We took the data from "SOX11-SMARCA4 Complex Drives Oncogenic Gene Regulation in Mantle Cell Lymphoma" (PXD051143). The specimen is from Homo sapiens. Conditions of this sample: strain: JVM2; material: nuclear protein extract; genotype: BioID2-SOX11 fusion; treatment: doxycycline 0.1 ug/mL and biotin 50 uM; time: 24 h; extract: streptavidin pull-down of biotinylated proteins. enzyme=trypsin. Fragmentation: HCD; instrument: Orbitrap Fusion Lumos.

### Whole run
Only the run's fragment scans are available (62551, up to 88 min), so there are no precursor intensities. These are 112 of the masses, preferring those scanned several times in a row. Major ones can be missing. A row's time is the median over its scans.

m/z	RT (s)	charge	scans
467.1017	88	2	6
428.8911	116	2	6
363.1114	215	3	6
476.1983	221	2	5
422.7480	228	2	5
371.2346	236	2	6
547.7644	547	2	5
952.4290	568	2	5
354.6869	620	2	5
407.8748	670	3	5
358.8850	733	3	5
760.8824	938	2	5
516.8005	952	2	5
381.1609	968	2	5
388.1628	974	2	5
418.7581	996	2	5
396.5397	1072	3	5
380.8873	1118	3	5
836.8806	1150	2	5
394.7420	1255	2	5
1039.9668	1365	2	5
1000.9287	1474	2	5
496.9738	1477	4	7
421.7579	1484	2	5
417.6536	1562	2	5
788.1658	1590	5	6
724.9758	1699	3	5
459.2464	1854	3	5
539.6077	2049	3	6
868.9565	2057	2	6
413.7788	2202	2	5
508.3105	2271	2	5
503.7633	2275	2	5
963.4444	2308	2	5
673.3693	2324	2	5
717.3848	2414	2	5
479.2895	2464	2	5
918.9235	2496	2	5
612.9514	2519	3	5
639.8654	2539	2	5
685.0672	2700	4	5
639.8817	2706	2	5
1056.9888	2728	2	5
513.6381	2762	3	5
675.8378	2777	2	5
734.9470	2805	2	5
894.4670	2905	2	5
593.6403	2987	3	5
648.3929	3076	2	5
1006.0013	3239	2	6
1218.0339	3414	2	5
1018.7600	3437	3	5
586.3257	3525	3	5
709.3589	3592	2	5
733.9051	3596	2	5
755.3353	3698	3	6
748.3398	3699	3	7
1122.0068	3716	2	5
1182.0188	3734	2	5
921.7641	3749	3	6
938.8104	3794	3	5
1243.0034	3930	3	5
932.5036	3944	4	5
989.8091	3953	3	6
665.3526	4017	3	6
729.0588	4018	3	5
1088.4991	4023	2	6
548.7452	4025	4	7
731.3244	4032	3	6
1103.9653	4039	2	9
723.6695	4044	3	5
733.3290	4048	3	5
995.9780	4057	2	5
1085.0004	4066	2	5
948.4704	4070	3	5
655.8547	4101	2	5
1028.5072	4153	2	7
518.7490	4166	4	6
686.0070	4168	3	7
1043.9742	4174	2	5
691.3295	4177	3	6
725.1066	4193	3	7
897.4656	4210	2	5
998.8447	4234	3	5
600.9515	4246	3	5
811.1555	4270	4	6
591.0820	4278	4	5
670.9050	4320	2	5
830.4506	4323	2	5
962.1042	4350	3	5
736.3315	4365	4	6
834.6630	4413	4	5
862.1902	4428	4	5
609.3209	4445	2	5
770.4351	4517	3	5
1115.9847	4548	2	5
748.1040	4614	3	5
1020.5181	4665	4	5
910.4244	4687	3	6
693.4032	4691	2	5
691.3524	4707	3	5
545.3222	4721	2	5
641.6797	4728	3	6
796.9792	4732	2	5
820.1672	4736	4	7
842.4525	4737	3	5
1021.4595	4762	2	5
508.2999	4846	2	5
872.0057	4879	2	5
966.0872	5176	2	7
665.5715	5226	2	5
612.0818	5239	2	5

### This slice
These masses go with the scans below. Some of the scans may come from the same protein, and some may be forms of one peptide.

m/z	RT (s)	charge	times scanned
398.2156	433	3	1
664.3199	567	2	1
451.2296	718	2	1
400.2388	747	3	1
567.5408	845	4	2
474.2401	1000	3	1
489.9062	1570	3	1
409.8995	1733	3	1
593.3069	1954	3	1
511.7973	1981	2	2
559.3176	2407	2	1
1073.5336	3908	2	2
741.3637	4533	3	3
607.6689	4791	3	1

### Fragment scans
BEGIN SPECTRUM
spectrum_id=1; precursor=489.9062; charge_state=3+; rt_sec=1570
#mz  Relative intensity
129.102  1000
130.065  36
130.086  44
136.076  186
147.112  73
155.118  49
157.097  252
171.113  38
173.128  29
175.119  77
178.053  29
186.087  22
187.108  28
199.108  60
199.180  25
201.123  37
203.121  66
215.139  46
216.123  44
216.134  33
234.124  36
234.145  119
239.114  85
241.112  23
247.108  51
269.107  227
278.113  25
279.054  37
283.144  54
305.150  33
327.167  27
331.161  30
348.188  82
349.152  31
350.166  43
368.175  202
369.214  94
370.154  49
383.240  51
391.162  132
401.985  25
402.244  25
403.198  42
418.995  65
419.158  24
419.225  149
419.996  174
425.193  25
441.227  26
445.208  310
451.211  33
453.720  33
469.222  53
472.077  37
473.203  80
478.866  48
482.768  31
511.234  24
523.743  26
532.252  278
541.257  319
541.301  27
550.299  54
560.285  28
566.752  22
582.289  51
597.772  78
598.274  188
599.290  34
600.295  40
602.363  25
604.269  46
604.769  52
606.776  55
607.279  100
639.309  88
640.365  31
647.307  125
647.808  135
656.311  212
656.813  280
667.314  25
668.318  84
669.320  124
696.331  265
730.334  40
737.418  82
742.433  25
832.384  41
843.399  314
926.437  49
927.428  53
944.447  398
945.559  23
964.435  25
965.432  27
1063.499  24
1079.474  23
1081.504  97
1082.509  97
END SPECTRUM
Suggested sequence: GVVMHTFGGYANSK, probability 0.99
Source protein: WD repeat-containing protein 82 (WDR82, Q6UXN9)
Peaks accounted for: a2 (129.102), y1-17 (130.086), immonium Y (136.076), y1 (147.112), b2 (157.097), internal-AN (186.087), y2-18 (216.134), y2 (234.145), internal-HT (239.114), internal-MH-28 (241.112), internal-MH (269.107), internal-GGY (278.113), y3-17 (331.161), y3 (348.188), internal-YAN (349.152), internal-VMH (368.175), internal-MHT (370.154), y4 (419.225), internal-VMHT (469.222), y10-18^2+ (532.252), y10^2+ (541.257), y5 (582.289), y11-18^2+ (597.772), y11^2+ (606.776), y6 (639.309), y12-18^2+ (647.307), y12-18^2+ isotope (647.808), y12^2+ (656.311), y12^2+ isotope (656.813), y7 (696.331), y8 (843.399), y9-18 (926.437), y9-17 (927.428), y9 (944.447), y10-18 (1063.499), y10 (1081.504), y10 isotope (1082.509)

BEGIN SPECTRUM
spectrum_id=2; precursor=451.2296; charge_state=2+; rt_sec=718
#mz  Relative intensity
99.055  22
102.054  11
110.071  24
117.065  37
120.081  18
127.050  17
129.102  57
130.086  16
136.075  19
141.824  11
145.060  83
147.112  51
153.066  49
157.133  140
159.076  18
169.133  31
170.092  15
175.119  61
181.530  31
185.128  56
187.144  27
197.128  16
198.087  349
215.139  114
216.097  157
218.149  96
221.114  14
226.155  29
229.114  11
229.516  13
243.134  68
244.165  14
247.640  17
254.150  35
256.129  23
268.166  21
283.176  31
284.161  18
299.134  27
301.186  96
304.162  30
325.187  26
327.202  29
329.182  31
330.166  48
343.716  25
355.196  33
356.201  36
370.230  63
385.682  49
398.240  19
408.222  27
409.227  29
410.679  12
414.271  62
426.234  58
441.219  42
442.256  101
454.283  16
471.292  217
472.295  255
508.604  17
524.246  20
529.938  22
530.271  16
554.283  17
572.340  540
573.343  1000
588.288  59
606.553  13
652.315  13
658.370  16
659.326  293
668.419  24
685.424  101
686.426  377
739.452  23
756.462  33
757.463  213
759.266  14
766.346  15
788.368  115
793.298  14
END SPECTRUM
Suggested sequence: LEAFHER, probability 0.99
Source protein: Scaffold attachment factor B2 (SAFB2, Q14151)
Peaks accounted for: immonium E (102.054), immonium H (110.071), immonium F (120.081), y1 (175.119), a2 (215.139), b2 (243.134), y2 (304.162), y5^2+ (330.166), y6-18^2+ (385.682), y3 (441.219), y4 (588.288), y5 (659.326), y6 (788.368)
Looks chimeric with: GSAITGPVAK [z=2] - b2 (145.060), y1 (147.112), b3 (216.097), y2 (218.149), b4 (329.182), y4 (414.271), y5 (471.292), y6 (572.340), y7 (685.424), y8 (756.462)

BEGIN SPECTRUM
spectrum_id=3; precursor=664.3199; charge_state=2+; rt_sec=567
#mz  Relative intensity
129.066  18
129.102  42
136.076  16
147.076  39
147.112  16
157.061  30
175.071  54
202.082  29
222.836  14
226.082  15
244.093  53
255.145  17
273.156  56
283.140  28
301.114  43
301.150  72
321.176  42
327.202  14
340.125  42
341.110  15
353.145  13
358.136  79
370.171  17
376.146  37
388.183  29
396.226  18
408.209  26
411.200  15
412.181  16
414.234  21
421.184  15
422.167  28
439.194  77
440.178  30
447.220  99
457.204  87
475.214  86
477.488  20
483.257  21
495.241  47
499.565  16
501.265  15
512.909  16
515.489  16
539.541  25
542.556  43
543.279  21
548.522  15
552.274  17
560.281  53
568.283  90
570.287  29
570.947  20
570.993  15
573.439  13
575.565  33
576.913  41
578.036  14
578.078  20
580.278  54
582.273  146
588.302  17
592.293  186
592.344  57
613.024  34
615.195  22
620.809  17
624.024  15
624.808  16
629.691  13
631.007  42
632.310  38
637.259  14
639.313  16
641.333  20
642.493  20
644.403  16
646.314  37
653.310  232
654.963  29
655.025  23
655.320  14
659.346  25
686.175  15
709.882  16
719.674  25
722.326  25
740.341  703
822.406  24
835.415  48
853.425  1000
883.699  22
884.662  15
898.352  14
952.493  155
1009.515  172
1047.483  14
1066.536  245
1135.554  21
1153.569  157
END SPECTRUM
Suggested sequence: SSSGGVLSASSSSSK, probability 0.99
Source protein: Ataxin-7 (ATXN7, O15265)
Peaks accounted for: y1-18 (129.102), a2 (147.076), y1 (147.112), b2-18 (157.061), b2 (175.071), internal-SGG (202.082), b3-18 (244.093), b4-18 (301.114), internal-SGGV (301.150), y3 (321.176), internal-GGVL (327.202), b5-18 (358.136), b5 (376.146), y4 (408.209), a6 (447.220), b6-18 (457.204), b6 (475.214), y5 (495.241), y13-18^2+ (568.283), b7-18 (570.287), y6 (582.273), b7 (588.302), y14^2+ (620.809), y7 (653.310), prec-18^2+ (655.320), y8-18 (722.326), y8 (740.341), y9-18 (835.415), y9 (853.425), y10 (952.493), y11 (1009.515), y12 (1066.536), y13-18 (1135.554), y13 (1153.569)

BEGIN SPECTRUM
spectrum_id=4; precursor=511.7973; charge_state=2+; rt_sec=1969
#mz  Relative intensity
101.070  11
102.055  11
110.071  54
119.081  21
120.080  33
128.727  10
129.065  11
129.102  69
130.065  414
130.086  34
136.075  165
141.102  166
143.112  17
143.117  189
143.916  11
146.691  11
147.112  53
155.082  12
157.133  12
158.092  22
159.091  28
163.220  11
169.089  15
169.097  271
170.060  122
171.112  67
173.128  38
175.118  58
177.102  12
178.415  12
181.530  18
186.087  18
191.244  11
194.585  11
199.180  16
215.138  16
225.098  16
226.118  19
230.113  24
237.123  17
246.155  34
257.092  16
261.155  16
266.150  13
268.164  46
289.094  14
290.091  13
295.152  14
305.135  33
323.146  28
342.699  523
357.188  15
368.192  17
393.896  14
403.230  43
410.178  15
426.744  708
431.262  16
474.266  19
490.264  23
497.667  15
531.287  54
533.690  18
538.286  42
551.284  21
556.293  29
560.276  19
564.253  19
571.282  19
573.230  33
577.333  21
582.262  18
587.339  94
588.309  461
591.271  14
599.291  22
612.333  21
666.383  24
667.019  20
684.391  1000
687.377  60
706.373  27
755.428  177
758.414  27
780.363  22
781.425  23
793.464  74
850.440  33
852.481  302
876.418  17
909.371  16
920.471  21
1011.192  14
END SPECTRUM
Suggested sequence: GLPAPPTLEK, probability 0.99
Source protein: Ataxin-7 (ATXN7, O15265)
Peaks accounted for: immonium E (102.055), y1-18 (129.102), y1-17 (130.086), internal-PA-28 (141.102), a2 (143.117), y1 (147.112), internal-PA (169.097), b2 (171.112), internal-TL (215.138), internal-PAP (266.150), b3 (268.164), y6^2+ (342.699), y8^2+ (426.744), internal-PPTLE (538.286), internal-PAPPTL (577.333), y5 (587.339), y6-18 (666.383), y6 (684.391), y7 (755.428), y8 (852.481)

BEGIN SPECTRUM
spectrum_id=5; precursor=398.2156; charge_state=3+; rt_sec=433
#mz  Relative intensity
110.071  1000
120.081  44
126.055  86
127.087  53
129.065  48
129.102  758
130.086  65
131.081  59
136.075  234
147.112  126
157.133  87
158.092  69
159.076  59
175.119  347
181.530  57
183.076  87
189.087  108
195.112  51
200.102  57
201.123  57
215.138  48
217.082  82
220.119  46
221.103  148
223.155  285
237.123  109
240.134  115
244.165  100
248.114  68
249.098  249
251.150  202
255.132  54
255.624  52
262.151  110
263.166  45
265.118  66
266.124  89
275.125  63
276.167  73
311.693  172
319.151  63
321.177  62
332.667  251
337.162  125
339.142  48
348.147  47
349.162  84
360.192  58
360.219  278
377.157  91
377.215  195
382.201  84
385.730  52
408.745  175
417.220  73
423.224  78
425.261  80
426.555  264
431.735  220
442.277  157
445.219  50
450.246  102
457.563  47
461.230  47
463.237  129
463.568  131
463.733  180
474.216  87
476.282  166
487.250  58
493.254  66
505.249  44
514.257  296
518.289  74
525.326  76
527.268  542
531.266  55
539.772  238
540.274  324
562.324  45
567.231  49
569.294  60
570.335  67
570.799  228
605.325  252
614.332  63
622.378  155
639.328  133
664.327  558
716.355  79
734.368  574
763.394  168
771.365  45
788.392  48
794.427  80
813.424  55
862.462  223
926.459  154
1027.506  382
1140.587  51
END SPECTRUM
Suggested sequence: ISEKEEVTTR at M+1, probability 0.90 / [-17.0265]-QQHPPPPPRR, probability 0.05
Peaks accounted for, assuming the first: y1-17 (158.092), y1 (175.119), b2 (201.123), y2 (276.167), y3-17 (360.192), y3 (377.215), y7-17^2+ (423.224), y7^2+ (431.735), y4 (476.282), y8-18^2+ (487.250), y9^2+ (539.772), y9^2+ isotope (540.274), b5-18 (569.294), y5 (605.325), y6 (734.368), y7 (862.462)

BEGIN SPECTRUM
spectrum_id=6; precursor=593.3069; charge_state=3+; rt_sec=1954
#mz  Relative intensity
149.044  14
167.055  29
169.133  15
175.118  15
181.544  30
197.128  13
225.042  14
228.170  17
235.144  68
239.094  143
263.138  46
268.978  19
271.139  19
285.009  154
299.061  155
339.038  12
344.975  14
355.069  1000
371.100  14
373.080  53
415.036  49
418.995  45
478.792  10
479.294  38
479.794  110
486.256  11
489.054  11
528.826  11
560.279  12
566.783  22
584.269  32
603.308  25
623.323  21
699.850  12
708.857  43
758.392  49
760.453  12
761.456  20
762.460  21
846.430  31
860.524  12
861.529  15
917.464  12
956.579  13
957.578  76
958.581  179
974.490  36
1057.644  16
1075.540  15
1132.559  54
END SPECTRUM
Suggested sequence: VYVGNLGTGAGK[+58.0055]GELER, probability 0.75
Source protein: Serine/arginine-rich splicing factor 7 (SRSF7, Q16629), if the peptide is right
Peaks accounted for: y1 (175.118), a2 (235.144), b2 (263.138), y11^2+ (566.783), y5 (603.308), y12^2+ (623.323), y14-18^2+ (699.850), y14^2+ (708.857), y15^2+ (758.392), y7 (846.430), y8 (917.464), y9 (974.490), y10 (1075.540), y11 (1132.559)

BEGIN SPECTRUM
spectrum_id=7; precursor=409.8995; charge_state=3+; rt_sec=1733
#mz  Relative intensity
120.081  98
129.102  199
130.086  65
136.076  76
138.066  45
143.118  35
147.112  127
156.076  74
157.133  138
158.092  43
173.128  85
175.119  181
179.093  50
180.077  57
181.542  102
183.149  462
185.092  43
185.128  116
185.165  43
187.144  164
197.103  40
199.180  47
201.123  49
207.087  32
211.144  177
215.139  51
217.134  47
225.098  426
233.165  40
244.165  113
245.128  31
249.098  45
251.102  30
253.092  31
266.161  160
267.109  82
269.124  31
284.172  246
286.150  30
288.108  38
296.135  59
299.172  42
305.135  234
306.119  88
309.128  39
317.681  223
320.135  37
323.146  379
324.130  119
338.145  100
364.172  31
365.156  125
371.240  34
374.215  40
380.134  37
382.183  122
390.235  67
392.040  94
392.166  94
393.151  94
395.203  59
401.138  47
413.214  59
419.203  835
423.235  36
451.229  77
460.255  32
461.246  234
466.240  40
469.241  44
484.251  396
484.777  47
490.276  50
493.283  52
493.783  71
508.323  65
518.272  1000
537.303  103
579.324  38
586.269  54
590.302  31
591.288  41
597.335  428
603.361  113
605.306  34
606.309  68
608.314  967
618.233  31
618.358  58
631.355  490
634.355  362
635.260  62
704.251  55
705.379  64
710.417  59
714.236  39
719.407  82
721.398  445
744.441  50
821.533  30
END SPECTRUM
Suggested sequence: RFDVLLAEHK, probability 0.99
Source protein: Ataxin-7 (ATXN7, O15265)
Peaks accounted for: immonium F (120.081), y1-18 (129.102), y1-17 (130.086), y1 (147.112), y2-18 (266.161), y2 (284.172), y5^2+ (299.172), internal-AEH-18 (320.135), internal-AEH (338.145), y3-18 (395.203), y3 (413.214), b3 (419.203), internal-LAEH (451.229), y4-18 (466.240), y4 (484.251), a4 (490.276), b4 (518.272), y5-18 (579.324), y5 (597.335), a5 (603.361), b5 (631.355), y6 (710.417), b6 (744.441)

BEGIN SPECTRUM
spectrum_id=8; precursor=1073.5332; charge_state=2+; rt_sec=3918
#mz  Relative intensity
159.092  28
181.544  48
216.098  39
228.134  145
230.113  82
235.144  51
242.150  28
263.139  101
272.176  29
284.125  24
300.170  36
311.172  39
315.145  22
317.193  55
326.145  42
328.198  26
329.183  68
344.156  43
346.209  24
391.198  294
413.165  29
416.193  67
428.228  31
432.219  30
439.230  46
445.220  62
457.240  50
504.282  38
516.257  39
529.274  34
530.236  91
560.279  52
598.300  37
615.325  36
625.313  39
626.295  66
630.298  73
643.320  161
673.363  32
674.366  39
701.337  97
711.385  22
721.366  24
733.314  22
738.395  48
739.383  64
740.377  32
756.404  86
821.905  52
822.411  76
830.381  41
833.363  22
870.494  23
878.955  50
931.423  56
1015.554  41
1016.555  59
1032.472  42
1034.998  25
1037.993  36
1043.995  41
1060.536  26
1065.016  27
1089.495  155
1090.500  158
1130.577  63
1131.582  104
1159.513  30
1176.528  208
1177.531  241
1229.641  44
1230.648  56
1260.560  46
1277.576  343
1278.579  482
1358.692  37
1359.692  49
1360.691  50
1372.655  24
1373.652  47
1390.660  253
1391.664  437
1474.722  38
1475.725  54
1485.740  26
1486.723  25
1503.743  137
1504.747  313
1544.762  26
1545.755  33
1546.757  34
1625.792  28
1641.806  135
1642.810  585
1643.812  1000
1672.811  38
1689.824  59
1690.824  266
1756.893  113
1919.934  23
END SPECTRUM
Suggested sequence: YVQLPADEVDTQ[+0.9840]LLQDAAR, probability 0.85
Source protein: U6 snRNA-associated Sm-like protein LSm2 (LSM2, Q9Y333)
Peaks accounted for: a2 (235.144), b2 (263.139), y3-17 (300.170), y3 (317.193), b3 (391.198), y4 (432.219), b4 (504.282), y5 (560.279), y6 (673.363), y15^2+ (821.905), y15^2+ isotope (822.411), y9 (1016.555), prec-17^2+ (1065.016), y10 (1131.582), y11 (1230.648), y12 (1359.692), y12 isotope (1360.691), y13 (1474.722), y13 isotope (1475.725), y14 (1545.755), y14 isotope (1546.757), y15-17 (1625.792), y15 (1642.810), y15 isotope (1643.812)

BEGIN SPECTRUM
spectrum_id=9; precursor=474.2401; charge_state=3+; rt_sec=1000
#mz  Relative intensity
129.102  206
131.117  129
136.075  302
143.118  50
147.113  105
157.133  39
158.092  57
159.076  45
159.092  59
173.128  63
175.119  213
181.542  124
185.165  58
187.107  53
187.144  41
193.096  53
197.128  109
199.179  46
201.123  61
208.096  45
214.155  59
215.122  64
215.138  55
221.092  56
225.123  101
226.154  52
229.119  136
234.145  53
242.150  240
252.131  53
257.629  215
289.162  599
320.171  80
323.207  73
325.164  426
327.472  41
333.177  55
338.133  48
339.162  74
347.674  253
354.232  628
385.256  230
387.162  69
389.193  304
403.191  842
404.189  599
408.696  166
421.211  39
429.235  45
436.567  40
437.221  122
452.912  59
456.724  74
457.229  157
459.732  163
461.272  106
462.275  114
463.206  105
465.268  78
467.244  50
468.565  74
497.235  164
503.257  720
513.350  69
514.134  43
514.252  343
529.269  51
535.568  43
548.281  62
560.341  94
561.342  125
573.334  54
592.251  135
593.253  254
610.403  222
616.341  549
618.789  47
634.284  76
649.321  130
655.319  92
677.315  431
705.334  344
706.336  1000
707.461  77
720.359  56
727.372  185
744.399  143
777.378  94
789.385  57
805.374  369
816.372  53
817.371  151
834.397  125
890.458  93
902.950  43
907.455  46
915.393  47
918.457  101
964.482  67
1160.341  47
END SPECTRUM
Suggested sequence: RYHGYQLVDGGR, probability 0.99
Source protein: Transcriptional adapter 2-beta (TADA2B, Q86TJ2)
Peaks accounted for: immonium Y (136.075), y1-17 (158.092), y1 (175.119), internal-GY-28 (193.096), internal-QL-28 (214.155), internal-GY (221.092), b3^2+ (229.119), internal-QL (242.150), y5^2+ (252.131), b4^2+ (257.629), y3 (289.162), b2 (320.171), b5^2+ (339.162), y4-17 (387.162), b6^2+ (403.191), y4 (404.189), a3 (429.235), b3 (457.229), b7^2+ (459.732), prec-17^3+ (468.565), y5 (503.257), b4 (514.252), y6 (616.341), a5 (649.321), b5 (677.315), y7-17 (727.372), y7 (744.399), a6 (777.378), b6 (805.374), a7 (890.458), y8 (907.455), b7 (918.457), y9 (964.482)

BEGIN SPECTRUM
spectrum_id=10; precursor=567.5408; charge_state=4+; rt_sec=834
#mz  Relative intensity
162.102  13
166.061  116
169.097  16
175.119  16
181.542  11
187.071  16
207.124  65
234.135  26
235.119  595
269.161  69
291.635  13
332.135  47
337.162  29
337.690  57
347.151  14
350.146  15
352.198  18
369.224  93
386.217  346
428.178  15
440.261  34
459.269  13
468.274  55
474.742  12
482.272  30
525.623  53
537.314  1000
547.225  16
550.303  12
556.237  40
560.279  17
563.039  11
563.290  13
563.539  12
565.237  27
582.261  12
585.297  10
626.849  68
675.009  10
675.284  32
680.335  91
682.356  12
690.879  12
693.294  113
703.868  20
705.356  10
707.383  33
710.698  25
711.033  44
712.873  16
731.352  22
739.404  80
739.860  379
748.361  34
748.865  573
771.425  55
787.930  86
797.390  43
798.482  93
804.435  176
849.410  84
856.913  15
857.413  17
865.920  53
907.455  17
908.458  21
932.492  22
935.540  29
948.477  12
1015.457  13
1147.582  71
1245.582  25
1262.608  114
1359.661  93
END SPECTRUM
Suggested sequence: HPDSQQPPQPLRDPHPAPPR, probability 0.99
Source protein: Ataxin-7 (ATXN7, O15265)
Peaks accounted for: internal-PA (169.097), y1 (175.119), a2 (207.124), b2 (235.119), y5^2+ (269.161), b3-18 (332.135), y6^2+ (337.690), b6^2+ (347.151), b3 (350.146), y3-17 (352.198), y3 (369.224), y7^2+ (386.217), internal-PDSQ (428.178), y4 (440.261), internal-PLRD (482.272), y14^3+ (525.623), y5 (537.314), b5-18 (547.225), internal-PDSQQ (556.237), prec-18^4+ (563.039), prec-18^4+ isotope (563.290), prec-18^4+ 2nd isotope (563.539), b5 (565.237), y11^2+ (626.849), b6-18 (675.284), y12^2+ (690.879), b6 (693.294), internal-PQPLRD (707.383), y19^3+ (710.698), y19^3+ isotope (711.033), y13^2+ (739.404), b13-18^2+ (739.860), b13^2+ (748.865), y7 (771.425), y14^2+ (787.930), b14^2+ (797.390), b15-18^2+ (856.913), b15-17^2+ (857.413), b15^2+ (865.920), b9 (1015.457)

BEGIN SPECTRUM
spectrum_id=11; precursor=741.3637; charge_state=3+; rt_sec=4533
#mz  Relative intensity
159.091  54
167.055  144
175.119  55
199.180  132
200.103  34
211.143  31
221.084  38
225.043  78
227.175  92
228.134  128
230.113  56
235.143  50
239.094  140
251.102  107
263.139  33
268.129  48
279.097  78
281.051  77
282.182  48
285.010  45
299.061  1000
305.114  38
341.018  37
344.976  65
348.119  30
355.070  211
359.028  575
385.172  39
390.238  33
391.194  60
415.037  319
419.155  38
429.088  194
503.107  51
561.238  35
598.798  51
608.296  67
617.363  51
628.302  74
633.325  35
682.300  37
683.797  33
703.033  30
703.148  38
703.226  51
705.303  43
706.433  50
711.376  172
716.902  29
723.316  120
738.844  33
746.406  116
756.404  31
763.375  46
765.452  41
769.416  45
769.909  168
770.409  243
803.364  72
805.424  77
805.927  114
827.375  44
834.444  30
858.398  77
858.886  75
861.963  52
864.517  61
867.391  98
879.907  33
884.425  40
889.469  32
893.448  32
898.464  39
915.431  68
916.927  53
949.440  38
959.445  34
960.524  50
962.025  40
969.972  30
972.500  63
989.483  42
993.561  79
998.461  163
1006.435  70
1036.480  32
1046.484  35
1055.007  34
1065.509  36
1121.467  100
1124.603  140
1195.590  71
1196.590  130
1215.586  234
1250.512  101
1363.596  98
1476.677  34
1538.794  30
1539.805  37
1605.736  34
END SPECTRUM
Suggested sequence: LLYVQELLEDGQM[+15.9949]DQFHK, probability 0.99
Source protein: Actin-related protein 5 (ACTR5, Q9H9F9)
Peaks accounted for: a2 (199.180), b2 (227.175), b3 (390.238), y9^2+ (561.238), b5 (617.363), y11^2+ (682.300), y12^2+ (738.844), b6 (746.406), y13^2+ (803.364), y14-18^2+ (858.398), y14-17^2+ (858.886), y14^2+ (867.391), y15^2+ (916.927), y16^2+ (998.461), y8 (1006.435), y17-17^2+ (1046.484), y17^2+ (1055.007), y9 (1121.467), y10 (1250.512), y11 (1363.596), y12 (1476.677), y13 (1605.736)

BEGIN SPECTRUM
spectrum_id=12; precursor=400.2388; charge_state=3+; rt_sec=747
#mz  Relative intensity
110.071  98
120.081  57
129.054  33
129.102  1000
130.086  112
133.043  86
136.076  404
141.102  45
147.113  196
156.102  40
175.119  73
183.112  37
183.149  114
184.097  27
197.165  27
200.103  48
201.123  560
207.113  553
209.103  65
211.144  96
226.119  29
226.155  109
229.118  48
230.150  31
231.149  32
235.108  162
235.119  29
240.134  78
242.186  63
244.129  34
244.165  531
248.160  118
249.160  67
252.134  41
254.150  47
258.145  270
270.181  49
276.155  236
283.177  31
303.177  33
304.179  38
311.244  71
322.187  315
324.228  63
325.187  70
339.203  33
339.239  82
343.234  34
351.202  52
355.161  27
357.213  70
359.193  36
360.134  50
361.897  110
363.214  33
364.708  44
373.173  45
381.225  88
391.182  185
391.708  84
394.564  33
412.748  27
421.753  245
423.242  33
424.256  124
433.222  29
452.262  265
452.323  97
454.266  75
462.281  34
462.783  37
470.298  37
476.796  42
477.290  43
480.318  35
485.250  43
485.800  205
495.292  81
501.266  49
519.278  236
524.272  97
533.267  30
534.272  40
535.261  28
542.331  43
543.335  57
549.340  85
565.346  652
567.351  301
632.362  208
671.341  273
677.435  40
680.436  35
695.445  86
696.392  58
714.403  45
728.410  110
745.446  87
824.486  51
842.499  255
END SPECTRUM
Suggested sequence: DIKPIIKDEK, probability 0.99
Source protein: Scaffold attachment factor B2 (SAFB2, Q14151)
Peaks accounted for: y1-18 (129.102), y1-17 (130.086), y1 (147.113), a2 (201.123), b2 (229.118), y2-18 (258.145), y2 (276.155), internal-PII (324.228), b3-18 (339.203), internal-IKP (339.239), b3 (357.213), y9^3+ (361.897), y3-18 (373.173), y3 (391.182), prec-17^3+ (394.564), y7-18^2+ (412.748), y7^2+ (421.753), internal-IKPI (452.323), b4 (454.266), b8^2+ (462.281), b8^2+ isotope (462.783), internal-IIKD (470.298), y8-18^2+ (476.796), y8-17^2+ (477.290), y8^2+ (485.800), y4-18 (501.266), y4 (519.278), b5-18 (549.340), b5 (567.351), y5 (632.362), b6 (680.436), internal-PIIKDE (696.392), y6 (745.446), y7-18 (824.486), y7 (842.499)

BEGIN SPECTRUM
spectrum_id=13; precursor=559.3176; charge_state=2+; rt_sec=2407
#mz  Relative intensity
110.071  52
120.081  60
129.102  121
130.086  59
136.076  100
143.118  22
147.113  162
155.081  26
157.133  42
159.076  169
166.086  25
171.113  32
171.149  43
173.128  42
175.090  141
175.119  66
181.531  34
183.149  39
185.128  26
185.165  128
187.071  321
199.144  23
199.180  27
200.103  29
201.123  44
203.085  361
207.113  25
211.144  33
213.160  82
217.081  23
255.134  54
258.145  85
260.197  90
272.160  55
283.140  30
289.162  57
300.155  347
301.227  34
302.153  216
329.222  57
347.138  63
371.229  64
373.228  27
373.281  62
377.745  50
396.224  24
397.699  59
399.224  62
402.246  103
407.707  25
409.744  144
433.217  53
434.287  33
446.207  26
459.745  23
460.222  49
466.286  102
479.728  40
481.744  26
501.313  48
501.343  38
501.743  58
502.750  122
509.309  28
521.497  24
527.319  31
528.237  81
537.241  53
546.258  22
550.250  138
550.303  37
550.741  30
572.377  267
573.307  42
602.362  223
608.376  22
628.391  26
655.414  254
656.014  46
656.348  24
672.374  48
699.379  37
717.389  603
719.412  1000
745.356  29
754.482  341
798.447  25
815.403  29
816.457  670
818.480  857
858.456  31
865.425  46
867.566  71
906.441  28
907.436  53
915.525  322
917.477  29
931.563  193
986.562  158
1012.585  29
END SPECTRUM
Suggested sequence: DALVM[+15.9949]AQILK, probability 0.99
Source protein: Transcription initiation factor TFIID subunit 9B (TAF9B, Q9HBM6)
Peaks accounted for: y1-18 (129.102), y1-17 (130.086), y1 (147.113), a2 (159.076), b2 (187.071), y2 (260.197), a3 (272.160), b3 (300.155), internal-M[+15.9949]AQ (347.138), a4 (371.229), y3 (373.281), y7-64^2+ (377.745), b4 (399.224), y7^2+ (409.744), y8-64^2+ (434.287), internal-VM[+15.9949]AQ (446.207), internal-M[+15.9949]AQI (460.222), y8^2+ (466.286), y4 (501.343), prec-64^2+ (527.319), b5 (546.258), y5 (572.377), y6-64 (655.414), y6 (719.412), b7 (745.356), y7-64 (754.482), y7 (818.480), y8-64 (867.566), y8 (931.563)

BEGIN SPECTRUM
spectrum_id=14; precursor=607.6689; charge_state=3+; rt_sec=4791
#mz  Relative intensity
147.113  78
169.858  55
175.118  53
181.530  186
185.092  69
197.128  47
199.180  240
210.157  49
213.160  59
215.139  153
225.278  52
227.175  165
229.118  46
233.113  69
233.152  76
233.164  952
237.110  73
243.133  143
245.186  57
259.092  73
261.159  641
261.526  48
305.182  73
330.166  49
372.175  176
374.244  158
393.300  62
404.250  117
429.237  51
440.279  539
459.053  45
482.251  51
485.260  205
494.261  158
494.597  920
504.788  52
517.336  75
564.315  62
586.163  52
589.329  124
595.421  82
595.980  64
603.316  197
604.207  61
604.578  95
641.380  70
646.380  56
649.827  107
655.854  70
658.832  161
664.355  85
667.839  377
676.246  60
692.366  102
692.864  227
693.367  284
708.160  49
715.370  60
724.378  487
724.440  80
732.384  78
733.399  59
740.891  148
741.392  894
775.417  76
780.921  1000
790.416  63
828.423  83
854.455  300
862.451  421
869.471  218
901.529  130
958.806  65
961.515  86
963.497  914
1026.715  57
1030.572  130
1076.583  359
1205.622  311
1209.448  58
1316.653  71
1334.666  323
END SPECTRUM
Suggested sequence: LFLLEEITSEELKEK, probability 0.99
Source protein: Little elongation complex subunit 2 (ICE2, Q659A1)
Peaks accounted for: y1 (147.113), internal-IT-18 (197.128), internal-LL-28 (199.180), internal-IT (215.139), internal-LL (227.175), a2 (233.164), internal-LE (243.133), internal-EE (259.092), b2 (261.159), internal-LEE (372.175), b3 (374.244), y3 (404.250), y8^2+ (482.251), internal-LLEE (485.260), y4 (517.336), y10^2+ (603.316), y5 (646.380), y11-18^2+ (658.832), y11^2+ (667.839), y12-18^2+ (715.370), y12^2+ (724.378), y6 (775.417), y13^2+ (780.921), y14^2+ (854.455), y7 (862.451), y8 (963.497), y9 (1076.583), y10 (1205.622), y11-18 (1316.653), y11 (1334.666)

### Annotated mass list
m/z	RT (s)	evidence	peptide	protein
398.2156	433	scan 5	ISEKEEVTTR at M+1	-
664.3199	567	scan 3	SSSGGVLSASSSSSK	ATXN7
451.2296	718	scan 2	LEAFHER	SAFB2
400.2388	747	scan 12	DIKPIIKDEK	SAFB2
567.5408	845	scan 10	HPDSQQPPQPLRDPHPAPPR	ATXN7
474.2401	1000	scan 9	RYHGYQLVDGGR	TADA2B
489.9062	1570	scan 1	GVVMHTFGGYANSK	WDR82
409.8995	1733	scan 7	RFDVLLAEHK	ATXN7
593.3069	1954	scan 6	VYVGNLGTGAGK[+58.0055]GELER (uncertain)	SRSF7, if the peptide is right
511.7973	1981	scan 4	GLPAPPTLEK	ATXN7
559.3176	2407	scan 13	DALVM[+15.9949]AQILK	TAF9B
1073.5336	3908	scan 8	YVQLPADEVDTQ[+0.9840]LLQDAAR	LSM2
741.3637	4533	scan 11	LLYVQELLEDGQM[+15.9949]DQFHK	ACTR5
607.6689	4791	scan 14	LFLLEEITSEELKEK	ICE2

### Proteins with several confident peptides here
- Scans 2 and 12: 2 peptides of Scaffold attachment factor B2 (SAFB2, Q14151). These scans cover residues 389-398 and 651-657 of its 953 residues.
- Scans 3, 4, 7 and 10: 4 peptides of Ataxin-7 (ATXN7, O15265). These scans cover residues 206-220, 311-320, 381-390 and 401-420 of its 892 residues.